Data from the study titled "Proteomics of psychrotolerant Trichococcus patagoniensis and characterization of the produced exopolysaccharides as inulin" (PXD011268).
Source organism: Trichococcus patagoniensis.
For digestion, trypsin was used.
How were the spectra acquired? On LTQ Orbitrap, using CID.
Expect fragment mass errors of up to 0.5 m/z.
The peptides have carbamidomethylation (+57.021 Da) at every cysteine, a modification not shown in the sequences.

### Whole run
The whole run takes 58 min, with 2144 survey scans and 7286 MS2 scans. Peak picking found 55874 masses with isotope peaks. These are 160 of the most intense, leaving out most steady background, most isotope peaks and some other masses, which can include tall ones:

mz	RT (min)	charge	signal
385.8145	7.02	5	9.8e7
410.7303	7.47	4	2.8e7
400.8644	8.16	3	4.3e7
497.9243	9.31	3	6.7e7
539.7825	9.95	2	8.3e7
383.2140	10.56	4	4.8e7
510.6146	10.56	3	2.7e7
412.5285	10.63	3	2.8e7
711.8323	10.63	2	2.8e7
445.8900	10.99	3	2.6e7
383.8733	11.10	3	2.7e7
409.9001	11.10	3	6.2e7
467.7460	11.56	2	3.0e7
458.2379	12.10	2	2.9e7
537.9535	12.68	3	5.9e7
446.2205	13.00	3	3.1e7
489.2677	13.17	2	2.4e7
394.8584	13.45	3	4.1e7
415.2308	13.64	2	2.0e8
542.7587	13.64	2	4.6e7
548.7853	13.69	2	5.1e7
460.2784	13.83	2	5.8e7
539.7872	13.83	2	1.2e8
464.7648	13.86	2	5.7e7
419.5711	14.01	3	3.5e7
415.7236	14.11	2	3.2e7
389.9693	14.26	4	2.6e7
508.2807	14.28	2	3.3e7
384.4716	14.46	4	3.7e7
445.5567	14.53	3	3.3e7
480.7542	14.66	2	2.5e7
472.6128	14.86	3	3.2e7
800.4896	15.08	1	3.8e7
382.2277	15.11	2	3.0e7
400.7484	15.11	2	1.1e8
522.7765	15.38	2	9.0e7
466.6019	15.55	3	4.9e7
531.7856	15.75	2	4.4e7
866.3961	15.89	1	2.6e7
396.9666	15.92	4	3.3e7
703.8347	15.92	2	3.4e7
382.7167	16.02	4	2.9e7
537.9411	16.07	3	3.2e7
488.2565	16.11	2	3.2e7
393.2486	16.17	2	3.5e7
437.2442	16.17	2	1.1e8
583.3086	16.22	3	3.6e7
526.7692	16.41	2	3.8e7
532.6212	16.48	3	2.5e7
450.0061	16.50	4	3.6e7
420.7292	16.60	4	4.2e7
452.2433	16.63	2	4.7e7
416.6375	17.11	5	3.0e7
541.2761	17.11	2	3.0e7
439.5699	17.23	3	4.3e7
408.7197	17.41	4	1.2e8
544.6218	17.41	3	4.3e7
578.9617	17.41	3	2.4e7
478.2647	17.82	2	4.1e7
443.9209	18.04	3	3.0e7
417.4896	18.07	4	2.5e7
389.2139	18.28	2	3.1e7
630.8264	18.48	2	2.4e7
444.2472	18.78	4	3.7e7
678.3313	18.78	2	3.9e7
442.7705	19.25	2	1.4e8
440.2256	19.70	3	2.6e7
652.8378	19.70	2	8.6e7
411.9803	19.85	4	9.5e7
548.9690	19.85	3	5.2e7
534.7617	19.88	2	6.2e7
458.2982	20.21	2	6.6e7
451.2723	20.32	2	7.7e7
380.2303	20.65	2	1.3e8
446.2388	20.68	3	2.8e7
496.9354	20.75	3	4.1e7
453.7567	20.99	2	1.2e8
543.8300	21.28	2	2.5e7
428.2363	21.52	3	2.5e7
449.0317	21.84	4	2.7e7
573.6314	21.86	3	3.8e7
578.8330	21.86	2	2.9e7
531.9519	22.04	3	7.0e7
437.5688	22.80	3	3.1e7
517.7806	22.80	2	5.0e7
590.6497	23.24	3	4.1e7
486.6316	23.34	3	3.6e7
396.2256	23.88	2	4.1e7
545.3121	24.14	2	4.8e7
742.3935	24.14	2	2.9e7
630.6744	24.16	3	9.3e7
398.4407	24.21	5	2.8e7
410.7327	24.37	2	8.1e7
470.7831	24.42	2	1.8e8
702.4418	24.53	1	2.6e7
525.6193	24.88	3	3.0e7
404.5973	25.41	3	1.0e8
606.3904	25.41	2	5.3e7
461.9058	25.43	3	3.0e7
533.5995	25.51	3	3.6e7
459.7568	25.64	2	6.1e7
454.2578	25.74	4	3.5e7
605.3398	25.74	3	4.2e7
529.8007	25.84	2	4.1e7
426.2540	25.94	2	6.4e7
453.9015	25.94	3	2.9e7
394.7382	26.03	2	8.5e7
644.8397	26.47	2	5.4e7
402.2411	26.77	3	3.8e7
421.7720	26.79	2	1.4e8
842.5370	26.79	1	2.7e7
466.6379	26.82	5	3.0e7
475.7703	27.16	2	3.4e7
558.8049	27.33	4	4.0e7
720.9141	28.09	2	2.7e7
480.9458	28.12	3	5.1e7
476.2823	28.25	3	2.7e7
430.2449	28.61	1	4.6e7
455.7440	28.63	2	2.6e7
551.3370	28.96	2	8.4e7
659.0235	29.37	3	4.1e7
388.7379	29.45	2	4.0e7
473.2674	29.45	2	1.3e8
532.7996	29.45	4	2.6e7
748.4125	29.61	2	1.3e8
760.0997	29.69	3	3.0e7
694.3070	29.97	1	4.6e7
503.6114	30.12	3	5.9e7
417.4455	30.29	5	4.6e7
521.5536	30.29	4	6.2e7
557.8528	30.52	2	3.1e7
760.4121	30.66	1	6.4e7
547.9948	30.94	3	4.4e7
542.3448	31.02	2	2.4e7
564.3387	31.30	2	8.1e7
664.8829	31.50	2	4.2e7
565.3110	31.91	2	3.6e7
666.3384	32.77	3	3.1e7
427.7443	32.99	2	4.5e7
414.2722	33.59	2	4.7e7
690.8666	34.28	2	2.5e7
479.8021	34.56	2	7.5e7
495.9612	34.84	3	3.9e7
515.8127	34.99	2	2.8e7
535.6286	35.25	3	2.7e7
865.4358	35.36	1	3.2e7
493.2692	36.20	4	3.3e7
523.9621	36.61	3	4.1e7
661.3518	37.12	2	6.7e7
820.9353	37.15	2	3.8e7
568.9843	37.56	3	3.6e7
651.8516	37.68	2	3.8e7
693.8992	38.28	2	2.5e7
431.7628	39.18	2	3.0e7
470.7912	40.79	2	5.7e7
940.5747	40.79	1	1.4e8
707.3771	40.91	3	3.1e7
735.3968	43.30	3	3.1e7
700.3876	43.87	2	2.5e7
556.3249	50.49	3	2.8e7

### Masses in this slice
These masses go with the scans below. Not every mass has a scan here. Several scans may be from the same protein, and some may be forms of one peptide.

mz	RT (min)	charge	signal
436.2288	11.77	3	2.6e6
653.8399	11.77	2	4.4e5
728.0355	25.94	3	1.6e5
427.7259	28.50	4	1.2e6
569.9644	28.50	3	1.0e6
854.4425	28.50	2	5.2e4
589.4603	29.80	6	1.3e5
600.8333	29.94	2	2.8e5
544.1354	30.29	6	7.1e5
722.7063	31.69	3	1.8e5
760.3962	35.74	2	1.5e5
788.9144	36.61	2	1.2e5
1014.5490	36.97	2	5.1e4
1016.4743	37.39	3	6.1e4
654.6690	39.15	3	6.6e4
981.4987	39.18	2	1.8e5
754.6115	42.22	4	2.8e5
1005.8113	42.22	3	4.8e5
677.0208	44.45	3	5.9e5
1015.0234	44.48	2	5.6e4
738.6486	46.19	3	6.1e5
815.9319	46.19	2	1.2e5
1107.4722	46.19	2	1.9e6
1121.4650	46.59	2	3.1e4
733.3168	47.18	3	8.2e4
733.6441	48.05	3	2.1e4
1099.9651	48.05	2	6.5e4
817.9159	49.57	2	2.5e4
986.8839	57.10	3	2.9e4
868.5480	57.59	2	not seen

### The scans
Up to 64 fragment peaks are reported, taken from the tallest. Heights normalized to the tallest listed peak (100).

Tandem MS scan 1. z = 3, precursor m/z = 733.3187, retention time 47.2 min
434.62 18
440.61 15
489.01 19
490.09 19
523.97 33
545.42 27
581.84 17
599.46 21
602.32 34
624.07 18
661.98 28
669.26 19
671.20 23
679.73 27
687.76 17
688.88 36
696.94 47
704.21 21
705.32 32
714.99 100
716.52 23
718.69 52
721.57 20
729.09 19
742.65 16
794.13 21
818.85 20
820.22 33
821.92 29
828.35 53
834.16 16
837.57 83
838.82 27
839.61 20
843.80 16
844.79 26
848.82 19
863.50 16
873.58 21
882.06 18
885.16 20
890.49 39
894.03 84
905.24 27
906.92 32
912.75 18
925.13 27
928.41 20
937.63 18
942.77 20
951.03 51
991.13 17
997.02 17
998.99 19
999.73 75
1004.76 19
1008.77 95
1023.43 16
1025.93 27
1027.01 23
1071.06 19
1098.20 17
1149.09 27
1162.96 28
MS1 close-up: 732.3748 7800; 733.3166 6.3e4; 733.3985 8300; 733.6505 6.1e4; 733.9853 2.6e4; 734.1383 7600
Fragment matches: 489.01 -> b12++, 523.97 -> y4, 837.57 -> b19++, 894.03 -> b20++, 951.03 -> b21++, 999.73 -> b22-H2O++, 1008.77 -> b22++, 1149.09 -> b14
Suggested sequence: MGGSGNGGSGNTGDPLDSILNDY (confidence 60%)
Source protein: PTS system mannose-specific IIC component (C8U37_10882, A0A2T5IL07), if the peptide is right

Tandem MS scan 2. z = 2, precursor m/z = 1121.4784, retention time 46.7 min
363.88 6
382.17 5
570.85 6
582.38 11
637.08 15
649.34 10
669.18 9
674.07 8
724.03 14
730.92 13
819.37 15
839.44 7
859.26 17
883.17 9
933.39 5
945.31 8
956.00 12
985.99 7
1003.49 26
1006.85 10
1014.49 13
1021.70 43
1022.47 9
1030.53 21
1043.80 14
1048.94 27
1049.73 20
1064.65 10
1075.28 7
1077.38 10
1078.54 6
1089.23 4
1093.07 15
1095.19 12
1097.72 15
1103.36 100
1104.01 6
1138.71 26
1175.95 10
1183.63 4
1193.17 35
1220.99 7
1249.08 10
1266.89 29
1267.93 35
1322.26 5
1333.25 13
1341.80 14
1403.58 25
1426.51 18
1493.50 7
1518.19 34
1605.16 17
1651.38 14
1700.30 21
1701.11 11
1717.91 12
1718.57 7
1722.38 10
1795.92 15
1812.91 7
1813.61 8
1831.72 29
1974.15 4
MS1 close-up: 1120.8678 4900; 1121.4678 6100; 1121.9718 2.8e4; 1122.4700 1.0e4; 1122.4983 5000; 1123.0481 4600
Fragment matches: 637.08 -> y5, 724.03 -> y6, 730.92 -> b9-H2O, 1193.17 -> b14, 1322.26 -> y12, 1403.58 -> b16, 1493.50 -> y14, 1518.19 -> b17, 1605.16 -> b18, 1718.57 -> b19, 1813.61 -> b20-H2O, 1831.72 -> b20
Suggested sequence: M[Oxidation]GGS[Formyl]GNGGSGNTGDPLDSILNDY (confidence 65%) / M[Oxidation]GGSGNGGS[Formyl]GNTGDPLDSILNDY (confidence 15%)
Source protein: PTS system mannose-specific IIC component (C8U37_10882, A0A2T5IL07)

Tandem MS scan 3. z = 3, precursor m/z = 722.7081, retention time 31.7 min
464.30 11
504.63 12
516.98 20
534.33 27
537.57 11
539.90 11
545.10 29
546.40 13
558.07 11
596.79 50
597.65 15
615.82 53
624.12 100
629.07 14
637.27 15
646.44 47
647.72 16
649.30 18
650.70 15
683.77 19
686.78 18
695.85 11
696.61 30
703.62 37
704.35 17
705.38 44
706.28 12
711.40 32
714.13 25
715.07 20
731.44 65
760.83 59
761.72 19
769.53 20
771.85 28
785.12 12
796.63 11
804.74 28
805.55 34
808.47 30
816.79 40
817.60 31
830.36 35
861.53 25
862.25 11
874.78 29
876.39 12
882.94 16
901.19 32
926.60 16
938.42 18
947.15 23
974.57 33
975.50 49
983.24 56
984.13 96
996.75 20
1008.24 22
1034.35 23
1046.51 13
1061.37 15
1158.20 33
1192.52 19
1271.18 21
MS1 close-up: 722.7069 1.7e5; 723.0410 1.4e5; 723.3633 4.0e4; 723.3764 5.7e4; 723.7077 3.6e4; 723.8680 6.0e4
Fragment matches: 534.33 -> y4, 596.79 -> b11++, 646.44 -> b12++, 703.62 -> b13++, 704.35 -> y6, 705.38 -> y13++, 760.83 -> b15++, 769.53 -> y14++, 816.79 -> b16++, 861.53 -> y16++, 947.15 -> b18++, 974.57 -> y9, 996.75 -> b19++, 1034.35 -> y19++, 1192.52 -> b11
Suggested sequence: VTDELAQNHIAVNGGIMEVR (confidence 99%)
Source protein: ATP synthase epsilon chain (atpC, A0A2T5IN52)

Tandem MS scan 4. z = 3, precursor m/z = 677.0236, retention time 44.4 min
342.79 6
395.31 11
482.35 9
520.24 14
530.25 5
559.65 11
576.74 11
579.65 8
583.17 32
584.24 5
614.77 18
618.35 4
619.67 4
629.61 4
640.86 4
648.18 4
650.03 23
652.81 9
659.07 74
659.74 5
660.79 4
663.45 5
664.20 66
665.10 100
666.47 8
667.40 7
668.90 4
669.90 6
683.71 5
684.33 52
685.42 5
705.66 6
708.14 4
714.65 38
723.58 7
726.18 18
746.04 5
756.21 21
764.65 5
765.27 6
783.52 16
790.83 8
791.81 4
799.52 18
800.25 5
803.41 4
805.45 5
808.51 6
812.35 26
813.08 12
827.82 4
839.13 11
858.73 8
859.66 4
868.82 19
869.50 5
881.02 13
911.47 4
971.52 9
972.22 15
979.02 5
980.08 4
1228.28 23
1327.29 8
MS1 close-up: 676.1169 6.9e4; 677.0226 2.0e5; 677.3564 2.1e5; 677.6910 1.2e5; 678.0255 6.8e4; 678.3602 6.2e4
Fragment matches: 342.79 -> y6++, 395.31 -> y3, 482.35 -> y4, 520.24 -> y9++, 559.65 -> b9++, 576.74 -> y10++, 583.17 -> y5, 584.24 -> y5 isotope, 614.77 -> b10-H2O++, 666.47 -> y6-H2O, 669.90 -> y11++, 684.33 -> y6, 685.42 -> y6 isotope, 783.52 -> y7, 812.35 -> y14++, 868.82 -> y15++, 911.47 -> y8
Suggested sequence: EYIGDLWIKQVTTSYGR (confidence 99%)
Source protein: Uncharacterized protein (C8U37_10779, A0A2T5ILL4)

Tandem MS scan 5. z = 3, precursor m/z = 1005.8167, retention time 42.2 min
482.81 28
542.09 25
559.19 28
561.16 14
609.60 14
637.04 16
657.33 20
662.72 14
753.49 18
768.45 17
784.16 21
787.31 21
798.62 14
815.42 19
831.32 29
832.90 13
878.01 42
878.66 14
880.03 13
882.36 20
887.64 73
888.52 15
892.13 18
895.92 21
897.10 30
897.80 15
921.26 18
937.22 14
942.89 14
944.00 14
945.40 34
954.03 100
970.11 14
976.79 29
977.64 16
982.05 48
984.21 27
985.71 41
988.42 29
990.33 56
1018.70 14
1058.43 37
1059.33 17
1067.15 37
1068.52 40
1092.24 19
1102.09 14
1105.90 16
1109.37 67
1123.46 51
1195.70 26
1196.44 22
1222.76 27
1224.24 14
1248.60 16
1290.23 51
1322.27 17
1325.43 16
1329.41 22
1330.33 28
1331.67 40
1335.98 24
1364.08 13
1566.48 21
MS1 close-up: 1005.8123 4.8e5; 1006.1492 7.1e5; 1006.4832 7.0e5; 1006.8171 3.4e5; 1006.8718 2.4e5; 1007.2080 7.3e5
Fragment matches: 753.49 -> y6, 784.16 -> b14++, 882.36 -> y7, 887.64 -> y24+++, 897.80 -> b16++, 954.03 -> b17++, 1058.43 -> b20-H2O++, 1109.37 -> y10 or y20++, 1196.44 -> b22++, 1222.76 -> y11, 1290.23 -> b24++, 1364.08 -> b25++
Suggested sequence: IEINQEADHVNTSDINLGGLEQGMFDR (confidence 90%)
Source protein: Uncharacterized protein (C8U37_10779, A0A2T5ILL4)

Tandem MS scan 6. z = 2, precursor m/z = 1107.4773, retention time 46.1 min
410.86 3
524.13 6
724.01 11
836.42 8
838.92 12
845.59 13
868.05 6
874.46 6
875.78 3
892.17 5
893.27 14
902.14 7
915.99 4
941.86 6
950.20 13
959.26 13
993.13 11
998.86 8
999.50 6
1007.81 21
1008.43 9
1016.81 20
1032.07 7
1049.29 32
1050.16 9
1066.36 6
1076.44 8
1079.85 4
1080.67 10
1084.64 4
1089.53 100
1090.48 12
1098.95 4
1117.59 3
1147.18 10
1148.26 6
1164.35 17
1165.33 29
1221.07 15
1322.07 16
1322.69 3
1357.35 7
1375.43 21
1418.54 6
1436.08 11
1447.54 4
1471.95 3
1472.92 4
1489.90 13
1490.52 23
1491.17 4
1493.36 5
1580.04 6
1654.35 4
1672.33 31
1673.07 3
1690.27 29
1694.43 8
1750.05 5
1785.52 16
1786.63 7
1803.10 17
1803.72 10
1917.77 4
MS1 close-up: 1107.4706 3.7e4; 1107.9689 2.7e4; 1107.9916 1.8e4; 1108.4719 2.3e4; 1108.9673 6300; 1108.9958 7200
Fragment matches: 410.86 -> y3, 524.13 -> y4, 724.01 -> y6, 838.92 -> y7, 892.17 -> b11, 993.13 -> b12, 1032.07 -> b13-H2O, 1049.29 -> y9, 1147.18 -> b14-H2O, 1164.35 -> y10, 1165.33 -> b14, 1221.07 -> y11, 1357.35 -> b16-H2O, 1375.43 -> b16, 1418.54 -> y13-H2O, 1490.52 -> b17, 1493.36 -> y14, 1672.33 -> b19-H2O, 1690.27 -> b19, 1694.43 -> y17, 1785.52 -> b20-H2O, 1803.72 -> b20, 1917.77 -> b21
Suggested sequence: M[Oxidation]GGSGNGGSGNTGDPLDSILNDY (confidence 99%)
Source protein: PTS system mannose-specific IIC component (C8U37_10882, A0A2T5IL07)

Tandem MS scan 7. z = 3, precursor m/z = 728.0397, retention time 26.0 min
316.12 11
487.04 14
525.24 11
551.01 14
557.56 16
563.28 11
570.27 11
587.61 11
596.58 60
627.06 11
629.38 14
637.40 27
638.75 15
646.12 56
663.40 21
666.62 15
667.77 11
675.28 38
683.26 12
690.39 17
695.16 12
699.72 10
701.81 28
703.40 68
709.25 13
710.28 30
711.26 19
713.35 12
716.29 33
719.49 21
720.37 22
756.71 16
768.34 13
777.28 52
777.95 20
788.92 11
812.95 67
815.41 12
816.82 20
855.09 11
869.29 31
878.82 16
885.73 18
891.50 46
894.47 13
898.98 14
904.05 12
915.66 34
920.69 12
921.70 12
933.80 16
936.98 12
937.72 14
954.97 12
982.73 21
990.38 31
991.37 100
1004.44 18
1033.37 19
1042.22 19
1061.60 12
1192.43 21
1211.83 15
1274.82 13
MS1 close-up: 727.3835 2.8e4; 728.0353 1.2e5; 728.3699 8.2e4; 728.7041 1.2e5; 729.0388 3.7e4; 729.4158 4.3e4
Against scan 3, the neutral mass is about 15.99 Da heavier. Shared peaks include scan 3's b11, b11++, b12++, b13++ and b16++. Shifted by that mass, divided by the ion's charge: scan 3's b18++ to 954.97, b19++ to 1004.44, y6 to 720.37, y9 to 990.38, y13++ to 713.35.
Fragment matches: 316.12 -> b3, 596.58 -> b11++, 629.38 -> b6, 637.40 -> b12-H2O++, 646.12 -> b12++, 663.40 -> y5, 703.40 -> b13++, 713.35 -> y13++, 720.37 -> y6, 777.28 -> y7, 812.95 -> y15++, 816.82 -> b16++, 869.29 -> y16++, 891.50 -> y8, 933.80 -> y17++, 954.97 -> b18++, 990.38 -> y9, 991.37 -> y18++, 1004.44 -> b19++, 1042.22 -> y19++, 1061.60 -> y10, 1192.43 -> b11
Suggested sequence: VTDELAQNHIAVNGGIM[Oxidation]EVR (confidence 99%)
Source protein: ATP synthase epsilon chain (atpC, A0A2T5IN52)

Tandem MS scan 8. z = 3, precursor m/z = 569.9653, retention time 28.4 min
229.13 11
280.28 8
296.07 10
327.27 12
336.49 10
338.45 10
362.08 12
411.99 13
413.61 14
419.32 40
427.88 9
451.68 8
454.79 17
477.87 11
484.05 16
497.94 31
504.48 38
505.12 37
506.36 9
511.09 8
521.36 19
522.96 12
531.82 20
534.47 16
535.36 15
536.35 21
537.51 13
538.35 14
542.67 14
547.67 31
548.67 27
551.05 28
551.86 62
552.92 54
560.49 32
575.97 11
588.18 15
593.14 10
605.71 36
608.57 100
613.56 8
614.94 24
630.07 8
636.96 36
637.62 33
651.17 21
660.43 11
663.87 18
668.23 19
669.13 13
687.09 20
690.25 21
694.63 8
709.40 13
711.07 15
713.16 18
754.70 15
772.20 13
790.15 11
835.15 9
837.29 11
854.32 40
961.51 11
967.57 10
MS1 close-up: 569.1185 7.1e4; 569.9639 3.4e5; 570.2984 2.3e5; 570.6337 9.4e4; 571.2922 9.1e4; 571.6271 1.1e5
Fragment matches: 427.88 -> y7++ or b7++, 605.71 -> y10++, 651.17 -> b11++ or y5-NH3, 668.23 -> y5, 837.29 -> y7-NH3 or b7-NH3, 854.32 -> y7 or b7
Suggested sequence: RPEDDKISVM[Oxidation]NFIK (confidence 99%)
Source protein: Iron-regulated ABC transporter ATPase subunit SufC (C8U37_1126, A0A2T5IIU6)

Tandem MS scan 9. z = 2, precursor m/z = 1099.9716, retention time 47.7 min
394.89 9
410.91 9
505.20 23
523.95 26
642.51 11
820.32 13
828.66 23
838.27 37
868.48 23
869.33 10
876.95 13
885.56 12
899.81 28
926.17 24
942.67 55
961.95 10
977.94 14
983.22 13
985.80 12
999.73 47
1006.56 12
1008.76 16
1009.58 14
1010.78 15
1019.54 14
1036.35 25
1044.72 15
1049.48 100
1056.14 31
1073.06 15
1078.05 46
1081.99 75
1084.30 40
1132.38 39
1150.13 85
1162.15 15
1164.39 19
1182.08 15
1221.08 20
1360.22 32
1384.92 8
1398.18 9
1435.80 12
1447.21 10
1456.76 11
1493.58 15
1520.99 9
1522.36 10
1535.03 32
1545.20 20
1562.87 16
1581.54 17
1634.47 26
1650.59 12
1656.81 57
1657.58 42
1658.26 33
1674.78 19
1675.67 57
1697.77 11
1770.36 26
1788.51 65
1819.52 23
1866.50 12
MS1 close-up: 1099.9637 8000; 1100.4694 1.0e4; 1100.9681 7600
Against scan 6, this peptide measures about 15.01 Da lighter. The peaks in common include that scan's y3, y4, y9, y10 and y14. Moved by the same mass: scan 6's b11 to 876.95, b12 to 977.94, b14 to 1150.13, b16 to 1360.22, b19 to 1675.67.
Fragment matches: 410.91 -> y3, 523.95 -> y4, 876.95 -> b11, 977.94 -> b12, 1049.48 -> y9, 1150.13 -> b14, 1164.39 -> y10, 1360.22 -> b16, 1493.58 -> y14, 1545.20 -> b18-NH3, 1675.67 -> b19, 1788.51 -> b20, 1866.50 -> y19
Suggested sequence: MGGSGN[Deamidated]GGSGNTGDPLDSILNDY (confidence 85%)
Source protein: PTS system mannose-specific IIC component (C8U37_10882, A0A2T5IL07)

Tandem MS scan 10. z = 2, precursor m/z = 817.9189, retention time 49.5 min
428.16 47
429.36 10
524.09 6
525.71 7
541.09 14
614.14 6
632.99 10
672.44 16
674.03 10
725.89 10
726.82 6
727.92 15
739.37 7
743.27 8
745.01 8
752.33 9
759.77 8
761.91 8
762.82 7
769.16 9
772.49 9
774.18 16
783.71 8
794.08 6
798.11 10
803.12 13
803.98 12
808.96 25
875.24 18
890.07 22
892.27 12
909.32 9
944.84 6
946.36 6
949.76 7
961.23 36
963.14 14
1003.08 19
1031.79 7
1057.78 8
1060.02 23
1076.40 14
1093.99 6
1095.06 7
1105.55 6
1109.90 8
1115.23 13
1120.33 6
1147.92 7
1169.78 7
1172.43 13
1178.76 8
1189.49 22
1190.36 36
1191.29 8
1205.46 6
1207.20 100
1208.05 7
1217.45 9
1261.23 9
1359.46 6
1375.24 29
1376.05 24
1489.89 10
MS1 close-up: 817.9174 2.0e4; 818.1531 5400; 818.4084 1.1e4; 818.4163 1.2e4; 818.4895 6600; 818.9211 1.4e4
Fragment matches: 428.16 -> y4, 429.36 -> y4 isotope, 524.09 -> y5-NH3, 541.09 -> y5, 674.03 -> b6, 727.92 -> b7-NH3, 743.27 -> y7, 745.01 -> b7, 752.33 -> y14++, 808.96 -> precursor-H2O++, 875.24 -> b8-NH3, 890.07 -> y8, 892.27 -> b8, 961.23 -> y9, 963.14 -> b9, 1093.99 -> b10, 1190.36 -> b11-NH3, 1191.29 -> b11-NH3 isotope, 1207.20 -> b11, 1208.05 -> b11 isotope, 1261.23 -> y12, 1375.24 -> b13 or y13
Suggested sequence: MQNGGWAFAMIPAIK (confidence 99%)
Source protein: PTS system IID component (Man family) (C8U37_10883, A0A2T5IL09)

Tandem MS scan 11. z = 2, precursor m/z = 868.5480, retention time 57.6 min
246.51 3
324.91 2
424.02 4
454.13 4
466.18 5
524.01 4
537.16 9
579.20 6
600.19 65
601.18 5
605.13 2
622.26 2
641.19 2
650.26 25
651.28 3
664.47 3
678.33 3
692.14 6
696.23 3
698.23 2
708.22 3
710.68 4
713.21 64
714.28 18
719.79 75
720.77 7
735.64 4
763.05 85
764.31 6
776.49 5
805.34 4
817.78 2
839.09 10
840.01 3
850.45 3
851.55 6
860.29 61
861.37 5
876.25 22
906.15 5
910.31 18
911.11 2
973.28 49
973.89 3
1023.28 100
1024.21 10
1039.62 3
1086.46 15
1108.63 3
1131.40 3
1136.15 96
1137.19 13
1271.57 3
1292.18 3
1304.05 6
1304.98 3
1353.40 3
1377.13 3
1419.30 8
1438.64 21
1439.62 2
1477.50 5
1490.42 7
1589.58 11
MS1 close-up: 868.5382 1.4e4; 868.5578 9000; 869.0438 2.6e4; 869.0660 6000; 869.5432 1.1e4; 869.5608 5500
Fragment matches: 466.18 -> b5, 537.16 -> b6, 600.19 -> y6, 601.18 -> y6 isotope, 622.26 -> a7, 650.26 -> b7, 651.28 -> b7 isotope, 696.23 -> y7-NH3, 713.21 -> y7, 714.28 -> y7 isotope, 719.79 -> y14++, 763.05 -> b8, 776.49 -> y15++, 860.29 -> y8, 861.37 -> y8 isotope, 876.25 -> b9, 973.28 -> y9, 1023.28 -> b10, 1024.21 -> b10 isotope, 1086.46 -> y10, 1108.63 -> a11, 1438.64 -> y14, 1439.62 -> y14 isotope, 1589.58 -> b16
Suggested sequence: IAIPAALLLFIPADAVK (confidence 99%)
Source protein: PTS system mannose-specific IIC component (C8U37_10882, A0A2T5IL07)

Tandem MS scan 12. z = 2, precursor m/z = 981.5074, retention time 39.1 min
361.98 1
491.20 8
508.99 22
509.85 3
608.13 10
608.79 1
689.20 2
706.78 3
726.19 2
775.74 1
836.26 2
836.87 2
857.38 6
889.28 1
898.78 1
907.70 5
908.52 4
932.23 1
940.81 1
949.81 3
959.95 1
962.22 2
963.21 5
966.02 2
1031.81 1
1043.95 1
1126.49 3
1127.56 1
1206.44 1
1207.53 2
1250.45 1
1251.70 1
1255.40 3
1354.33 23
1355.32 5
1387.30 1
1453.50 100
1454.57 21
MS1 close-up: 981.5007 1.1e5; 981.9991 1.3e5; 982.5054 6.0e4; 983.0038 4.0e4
Fragment matches: 491.20 -> y4-H2O, 508.99 -> y4, 509.85 -> y4 isotope, 608.13 -> y5, 836.26 -> y7, 857.38 -> b15++, 907.70 -> b16++, 1126.49 -> b10, 1127.56 -> b10 isotope, 1255.40 -> b11, 1354.33 -> b12, 1355.32 -> b12 isotope, 1453.50 -> b13, 1454.57 -> b13 isotope
Suggested sequence: IIGDYNHVTLEVVPYTE (confidence 99%)
Source protein: Organic hydroperoxide reductase OsmC/OhrA (C8U37_108107, A0A2T5IL54)

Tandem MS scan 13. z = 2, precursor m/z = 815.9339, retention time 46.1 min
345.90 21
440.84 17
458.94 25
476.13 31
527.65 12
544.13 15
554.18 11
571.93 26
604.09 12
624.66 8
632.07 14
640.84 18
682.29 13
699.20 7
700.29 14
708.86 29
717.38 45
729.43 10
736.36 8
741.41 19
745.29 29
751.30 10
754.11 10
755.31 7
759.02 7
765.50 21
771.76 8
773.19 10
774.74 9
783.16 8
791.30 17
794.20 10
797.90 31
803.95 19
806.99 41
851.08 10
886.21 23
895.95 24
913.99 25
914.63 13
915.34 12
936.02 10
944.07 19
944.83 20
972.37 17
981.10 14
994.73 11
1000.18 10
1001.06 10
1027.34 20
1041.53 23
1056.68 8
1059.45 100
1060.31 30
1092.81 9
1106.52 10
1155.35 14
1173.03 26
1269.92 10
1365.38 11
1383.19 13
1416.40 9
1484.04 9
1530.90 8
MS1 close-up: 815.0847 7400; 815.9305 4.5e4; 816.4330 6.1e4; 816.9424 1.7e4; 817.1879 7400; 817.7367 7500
Fragment matches: -
Suggested sequence: no confident match

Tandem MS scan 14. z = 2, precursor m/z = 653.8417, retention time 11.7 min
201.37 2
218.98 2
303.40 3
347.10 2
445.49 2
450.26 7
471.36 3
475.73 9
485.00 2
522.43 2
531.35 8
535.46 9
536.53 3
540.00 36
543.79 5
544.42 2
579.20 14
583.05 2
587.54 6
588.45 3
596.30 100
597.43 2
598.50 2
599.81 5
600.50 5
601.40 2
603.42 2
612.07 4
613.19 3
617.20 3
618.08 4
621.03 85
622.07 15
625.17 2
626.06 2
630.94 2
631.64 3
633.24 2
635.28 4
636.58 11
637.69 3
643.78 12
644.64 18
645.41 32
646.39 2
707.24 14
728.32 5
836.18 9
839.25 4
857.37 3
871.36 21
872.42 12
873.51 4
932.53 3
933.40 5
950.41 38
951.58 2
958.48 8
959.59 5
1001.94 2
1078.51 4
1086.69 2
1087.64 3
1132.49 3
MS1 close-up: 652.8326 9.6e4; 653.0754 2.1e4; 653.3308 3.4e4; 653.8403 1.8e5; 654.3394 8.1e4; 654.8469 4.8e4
Fragment matches: 450.26 -> y3, 471.36 -> b4, 475.73 -> y7++, 540.00 -> y8++, 579.20 -> y4, 596.30 -> y9++, 644.64 -> precursor-H2O++, 707.24 -> y5, 728.32 -> b6, 836.18 -> y6, 839.25 -> b7-H2O, 857.37 -> b7, 932.53 -> y7-H2O, 933.40 -> y7-NH3, 950.41 -> y7, 951.58 -> y7 isotope, 1078.51 -> y8, 1132.49 -> b9
Suggested sequence: DIKNEKEFQR (confidence 99%)
Source protein: ATP synthase epsilon chain (atpC, A0A2T5IN52)

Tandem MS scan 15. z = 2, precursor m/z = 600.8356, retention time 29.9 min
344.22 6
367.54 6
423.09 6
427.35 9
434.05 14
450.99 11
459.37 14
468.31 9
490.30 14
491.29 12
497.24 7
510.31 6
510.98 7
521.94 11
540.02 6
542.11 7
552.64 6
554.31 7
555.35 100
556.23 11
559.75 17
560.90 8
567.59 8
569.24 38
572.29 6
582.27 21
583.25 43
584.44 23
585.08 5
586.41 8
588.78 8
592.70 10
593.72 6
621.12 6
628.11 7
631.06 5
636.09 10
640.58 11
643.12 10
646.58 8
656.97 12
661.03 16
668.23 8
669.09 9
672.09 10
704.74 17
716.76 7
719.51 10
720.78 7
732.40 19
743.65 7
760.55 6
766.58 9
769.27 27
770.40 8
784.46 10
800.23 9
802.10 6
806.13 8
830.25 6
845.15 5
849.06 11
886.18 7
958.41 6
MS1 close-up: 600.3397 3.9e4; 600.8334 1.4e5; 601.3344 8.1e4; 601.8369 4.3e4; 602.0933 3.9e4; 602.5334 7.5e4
Fragment matches: 434.05 -> y4, 661.03 -> y6, 732.40 -> y7, 958.41 -> y9
Suggested sequence: EIIIANIGDSR (confidence 90%)
Source protein: protein-serine/threonine phosphatase (C8U37_101262, A0A2T5IRH3)

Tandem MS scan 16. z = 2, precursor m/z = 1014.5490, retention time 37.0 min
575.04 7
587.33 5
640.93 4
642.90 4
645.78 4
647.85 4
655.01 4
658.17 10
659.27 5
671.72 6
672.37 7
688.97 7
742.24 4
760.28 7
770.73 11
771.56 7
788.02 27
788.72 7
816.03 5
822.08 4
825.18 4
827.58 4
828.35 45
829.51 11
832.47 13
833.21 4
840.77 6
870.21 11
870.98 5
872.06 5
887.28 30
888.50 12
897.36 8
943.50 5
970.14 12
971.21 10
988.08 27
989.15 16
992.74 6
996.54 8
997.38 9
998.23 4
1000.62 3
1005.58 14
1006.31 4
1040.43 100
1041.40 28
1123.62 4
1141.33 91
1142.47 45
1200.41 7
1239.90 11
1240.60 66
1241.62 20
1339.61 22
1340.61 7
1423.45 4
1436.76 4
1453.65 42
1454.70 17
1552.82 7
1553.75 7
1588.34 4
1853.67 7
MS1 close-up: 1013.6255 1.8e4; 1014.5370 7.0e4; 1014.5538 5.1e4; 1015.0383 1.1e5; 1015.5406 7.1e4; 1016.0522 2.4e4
Fragment matches: 575.04 -> b5, 587.33 -> y4, 658.17 -> y5, 659.27 -> y5 isotope, 672.37 -> b6-NH3, 760.28 -> a7, 788.02 -> b7, 828.35 -> y7, 829.51 -> y7 isotope, 840.77 -> y15++, 870.21 -> b8-NH3, 887.28 -> b8, 897.36 -> y16++, 943.50 -> y8, 1005.58 -> precursor-H2O++, 1040.43 -> y9, 1041.40 -> y9 isotope, 1141.33 -> y10, 1142.47 -> y10 isotope, 1200.41 -> b11, 1240.60 -> y11, 1241.62 -> y11 isotope, 1339.61 -> y12, 1340.61 -> y12 isotope, 1453.65 -> y13, 1454.70 -> y13 isotope, 1552.82 -> y14, 1553.75 -> y14 isotope, 1853.67 -> b17
Suggested sequence: AYLQVNVVTPDGIAFQHR (confidence 99%)
Source protein: ATP synthase epsilon chain (atpC, A0A2T5IN52)

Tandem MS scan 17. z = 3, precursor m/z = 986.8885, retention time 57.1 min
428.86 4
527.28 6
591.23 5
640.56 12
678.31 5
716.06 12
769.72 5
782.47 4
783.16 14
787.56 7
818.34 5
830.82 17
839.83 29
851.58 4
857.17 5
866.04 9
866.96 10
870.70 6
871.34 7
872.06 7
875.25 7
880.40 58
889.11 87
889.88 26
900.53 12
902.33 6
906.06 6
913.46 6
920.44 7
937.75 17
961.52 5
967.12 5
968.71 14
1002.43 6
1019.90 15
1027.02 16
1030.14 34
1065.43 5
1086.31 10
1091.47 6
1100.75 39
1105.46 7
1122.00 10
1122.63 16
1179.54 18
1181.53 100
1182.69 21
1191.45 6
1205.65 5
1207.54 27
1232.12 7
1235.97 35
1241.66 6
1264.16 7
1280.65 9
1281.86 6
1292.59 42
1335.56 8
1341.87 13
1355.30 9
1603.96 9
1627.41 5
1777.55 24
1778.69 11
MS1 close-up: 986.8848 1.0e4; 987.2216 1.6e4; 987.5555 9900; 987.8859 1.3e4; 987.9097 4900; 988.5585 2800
Fragment matches: 591.23 -> y11++, 640.56 -> y12++, 678.31 -> b13++, 716.06 -> y6, 783.16 -> b15++, 830.82 -> b16-H2O++, 839.83 -> b16++, 880.40 -> b17-H2O++, 889.11 -> b17++, 900.53 -> y8, 906.06 -> b9, 937.75 -> b18++, 1027.02 -> y19++, 1030.14 -> b20++, 1086.31 -> b21++, 1091.47 -> y20-H2O++, 1100.75 -> y20++, 1122.00 -> b22++, 1179.54 -> b23++, 1181.53 -> y11, 1182.69 -> y11 isotope, 1207.54 -> y22++, 1235.97 -> b24++, 1264.16 -> y23++, 1280.65 -> y12, 1292.59 -> y24++ or b25++, 1341.87 -> b26++, 1355.30 -> b13, 1603.96 -> y15, 1777.55 -> b17, 1778.69 -> b17 isotope
Suggested sequence: TTDGGITIM[Oxidation]PNHTPIIVPLAIADLIVTR (confidence 99%)
Source protein: ATP synthase epsilon chain (atpC, A0A2T5IN52)

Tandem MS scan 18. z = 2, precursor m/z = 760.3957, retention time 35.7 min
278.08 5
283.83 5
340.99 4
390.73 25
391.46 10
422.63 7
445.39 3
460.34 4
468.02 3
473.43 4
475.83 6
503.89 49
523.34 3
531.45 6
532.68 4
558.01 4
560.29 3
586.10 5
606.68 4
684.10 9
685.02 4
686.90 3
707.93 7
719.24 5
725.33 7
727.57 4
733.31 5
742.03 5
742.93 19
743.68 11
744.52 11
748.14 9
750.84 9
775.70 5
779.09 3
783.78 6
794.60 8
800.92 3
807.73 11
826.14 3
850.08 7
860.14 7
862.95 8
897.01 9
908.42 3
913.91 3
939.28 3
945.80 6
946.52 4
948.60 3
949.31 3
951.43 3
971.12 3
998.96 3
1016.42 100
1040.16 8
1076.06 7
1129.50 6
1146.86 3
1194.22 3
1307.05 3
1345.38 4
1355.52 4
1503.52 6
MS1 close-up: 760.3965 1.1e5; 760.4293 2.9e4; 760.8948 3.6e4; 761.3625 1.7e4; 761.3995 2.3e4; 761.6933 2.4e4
Fragment matches: -
Suggested sequence: no peptide assigned

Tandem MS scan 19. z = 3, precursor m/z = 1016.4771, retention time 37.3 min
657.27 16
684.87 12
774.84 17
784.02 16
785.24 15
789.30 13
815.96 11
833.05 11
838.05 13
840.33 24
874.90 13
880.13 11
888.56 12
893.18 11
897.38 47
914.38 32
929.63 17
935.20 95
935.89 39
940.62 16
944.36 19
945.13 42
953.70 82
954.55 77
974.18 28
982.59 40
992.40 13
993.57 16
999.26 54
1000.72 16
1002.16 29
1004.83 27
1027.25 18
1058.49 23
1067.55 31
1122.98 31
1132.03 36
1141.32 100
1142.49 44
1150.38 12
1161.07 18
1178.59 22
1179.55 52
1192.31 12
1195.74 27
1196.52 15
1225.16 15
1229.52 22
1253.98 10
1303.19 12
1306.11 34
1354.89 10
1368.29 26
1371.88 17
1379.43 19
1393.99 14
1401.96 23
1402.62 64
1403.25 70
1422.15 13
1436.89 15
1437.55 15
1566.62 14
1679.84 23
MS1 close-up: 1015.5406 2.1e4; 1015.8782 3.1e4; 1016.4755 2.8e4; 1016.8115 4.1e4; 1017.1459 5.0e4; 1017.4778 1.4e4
Compared with scan 5, this peptide measures about 31.98 Da heavier. Recurring here: scan 5's b14++, b16++ and b17++. Shifted by that mass, divided by the ion's charge: that scan's b24++ to 1306.11, y7 to 914.38.
Fragment matches: 657.27 -> y5, 684.87 -> y12++, 784.02 -> b14++, 840.33 -> b15++, 893.18 -> y16++, 897.38 -> b16++, 914.38 -> y7, 935.89 -> y25+++, 953.70 -> b17++, 982.59 -> b18++, 999.26 -> y18++, 1027.25 -> y8, 1058.49 -> b20-H2O++, 1067.55 -> b20++, 1122.98 -> b21-H2O++, 1132.03 -> b21++, 1141.32 -> y10, 1142.49 -> y10 isotope, 1161.07 -> y21++, 1306.11 -> b24++, 1368.29 -> y12, 1379.43 -> b25++, 1403.25 -> y25++, 1437.55 -> b26++, 1566.62 -> b14, 1679.84 -> b15
Suggested sequence: IEINQEADHVNTSDINLGGLEQGM[Dioxidation]FDR (confidence 85%)
Source protein: Uncharacterized protein (C8U37_10779, A0A2T5ILL4)

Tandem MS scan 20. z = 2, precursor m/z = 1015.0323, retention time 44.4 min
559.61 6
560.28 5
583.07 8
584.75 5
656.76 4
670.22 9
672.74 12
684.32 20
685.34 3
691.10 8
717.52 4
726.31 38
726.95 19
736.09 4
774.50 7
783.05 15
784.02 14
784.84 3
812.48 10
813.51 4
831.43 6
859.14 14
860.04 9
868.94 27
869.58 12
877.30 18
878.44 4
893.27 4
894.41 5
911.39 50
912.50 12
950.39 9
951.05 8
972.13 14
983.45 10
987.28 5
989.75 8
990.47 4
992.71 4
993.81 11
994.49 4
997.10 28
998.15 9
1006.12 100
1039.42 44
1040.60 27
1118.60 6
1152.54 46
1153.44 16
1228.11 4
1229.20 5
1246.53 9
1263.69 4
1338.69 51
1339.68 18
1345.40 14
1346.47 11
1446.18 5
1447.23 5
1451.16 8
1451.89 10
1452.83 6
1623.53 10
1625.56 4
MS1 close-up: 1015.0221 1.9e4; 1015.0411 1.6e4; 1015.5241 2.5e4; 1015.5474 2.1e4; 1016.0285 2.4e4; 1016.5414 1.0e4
The same neutral mass as scan 4, in a different charge state and at about the same time. Recurring here: that scan's y5, y6, y7, y8, y11++, y14++ and y15++.
Fragment matches: 560.28 -> b5-H2O, 583.07 -> y5, 670.22 -> y11++, 684.32 -> y6, 685.34 -> y6 isotope, 691.10 -> b6, 726.31 -> y12++, 783.05 -> y7, 812.48 -> y14++, 859.14 -> b7-H2O, 860.04 -> b7-H2O isotope, 868.94 -> y15++, 877.30 -> b7, 878.44 -> b7 isotope, 893.27 -> y8-H2O, 894.41 -> y8-NH3, 911.39 -> y8, 912.50 -> y8 isotope, 950.39 -> y16++, 990.47 -> b8, 1006.12 -> precursor-H2O++, 1039.42 -> y9, 1040.60 -> y9 isotope, 1118.60 -> b9, 1152.54 -> y10, 1153.44 -> y10 isotope, 1246.53 -> b10, 1338.69 -> y11, 1339.68 -> y11 isotope, 1345.40 -> b11, 1346.47 -> b11 isotope, 1451.89 -> y12, 1452.83 -> y12 isotope, 1623.53 -> y14
Suggested sequence: EYIGDLWIKQVTTSYGR (confidence 99%)
Source protein: Uncharacterized protein (C8U37_10779, A0A2T5ILL4)

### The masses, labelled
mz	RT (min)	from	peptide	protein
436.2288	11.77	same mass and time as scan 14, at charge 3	DIKNEKEFQR	atpC
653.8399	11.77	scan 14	DIKNEKEFQR	atpC
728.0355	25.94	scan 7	VTDELAQNHIAVNGGIM[Oxidation]EVR	atpC
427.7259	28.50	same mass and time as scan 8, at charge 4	RPEDDKISVM[Oxidation]NFIK	Iron-regulated ABC transporter ATPase subunit SufC (A0A2T5IIU6)
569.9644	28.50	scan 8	RPEDDKISVM[Oxidation]NFIK	Iron-regulated ABC transporter ATPase subunit SufC (A0A2T5IIU6)
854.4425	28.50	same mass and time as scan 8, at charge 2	RPEDDKISVM[Oxidation]NFIK	Iron-regulated ABC transporter ATPase subunit SufC (A0A2T5IIU6)
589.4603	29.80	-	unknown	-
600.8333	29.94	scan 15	EIIIANIGDSR	protein-serine/threonine phosphatase (A0A2T5IRH3)
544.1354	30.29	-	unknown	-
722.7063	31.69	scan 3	VTDELAQNHIAVNGGIMEVR	atpC
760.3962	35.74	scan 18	unknown	-
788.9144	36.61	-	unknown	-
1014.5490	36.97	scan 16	AYLQVNVVTPDGIAFQHR	atpC
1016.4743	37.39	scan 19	IEINQEADHVNTSDINLGGLEQGM[Dioxidation]FDR	Uncharacterized protein (A0A2T5ILL4)
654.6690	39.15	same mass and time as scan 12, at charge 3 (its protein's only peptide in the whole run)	IIGDYNHVTLEVVPYTE	Organic hydroperoxide reductase OsmC/OhrA (A0A2T5IL54) (rests on one peptide)
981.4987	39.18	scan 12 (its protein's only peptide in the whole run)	IIGDYNHVTLEVVPYTE	Organic hydroperoxide reductase OsmC/OhrA (A0A2T5IL54) (rests on one peptide)
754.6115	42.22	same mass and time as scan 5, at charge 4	IEINQEADHVNTSDINLGGLEQGMFDR	Uncharacterized protein (A0A2T5ILL4)
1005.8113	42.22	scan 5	IEINQEADHVNTSDINLGGLEQGMFDR	Uncharacterized protein (A0A2T5ILL4)
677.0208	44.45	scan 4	EYIGDLWIKQVTTSYGR	Uncharacterized protein (A0A2T5ILL4)
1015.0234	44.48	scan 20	EYIGDLWIKQVTTSYGR	Uncharacterized protein (A0A2T5ILL4)
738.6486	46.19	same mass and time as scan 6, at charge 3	M[Oxidation]GGSGNGGSGNTGDPLDSILNDY	PTS system mannose-specific IIC component (A0A2T5IL07)
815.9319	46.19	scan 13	unknown	-
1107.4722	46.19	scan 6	M[Oxidation]GGSGNGGSGNTGDPLDSILNDY	PTS system mannose-specific IIC component (A0A2T5IL07)
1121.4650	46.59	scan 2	M[Oxidation]GGS[Formyl]GNGGSGNTGDPLDSILNDY (site uncertain)	PTS system mannose-specific IIC component (A0A2T5IL07)
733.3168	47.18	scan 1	MGGSGNGGSGNTGDPLDSILNDY (uncertain)	PTS system mannose-specific IIC component (A0A2T5IL07), if the peptide is right
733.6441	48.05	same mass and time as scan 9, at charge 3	MGGSGN[Deamidated]GGSGNTGDPLDSILNDY	PTS system mannose-specific IIC component (A0A2T5IL07)
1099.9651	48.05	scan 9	MGGSGN[Deamidated]GGSGNTGDPLDSILNDY	PTS system mannose-specific IIC component (A0A2T5IL07)
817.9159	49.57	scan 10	MQNGGWAFAMIPAIK	PTS system IID component (Man family) (A0A2T5IL09)
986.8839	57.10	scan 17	TTDGGITIM[Oxidation]PNHTPIIVPLAIADLIVTR	atpC
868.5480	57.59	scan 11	IAIPAALLLFIPADAVK	PTS system mannose-specific IIC component (A0A2T5IL07)

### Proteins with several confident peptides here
- Scans 2, 6, 9 and 11: 2 peptides of PTS system mannose-specific IIC component (C8U37_10882, A0A2T5IL07). These scans cover residues 152-168 and 244-266 of its 266 residues. Scan 1 may belong here too.
- Scans 3, 7, 14, 16 and 17: 4 peptides of ATP synthase epsilon chain (atpC, A0A2T5IN52). These scans cover residues 2-19, 27-74 and 112-121 of its 141 residues.
- Scans 4, 5, 19 and 20: 2 peptides of Uncharacterized protein (C8U37_10779, A0A2T5ILL4). These scans cover residues 23-39 and 56-82 of its 158 residues.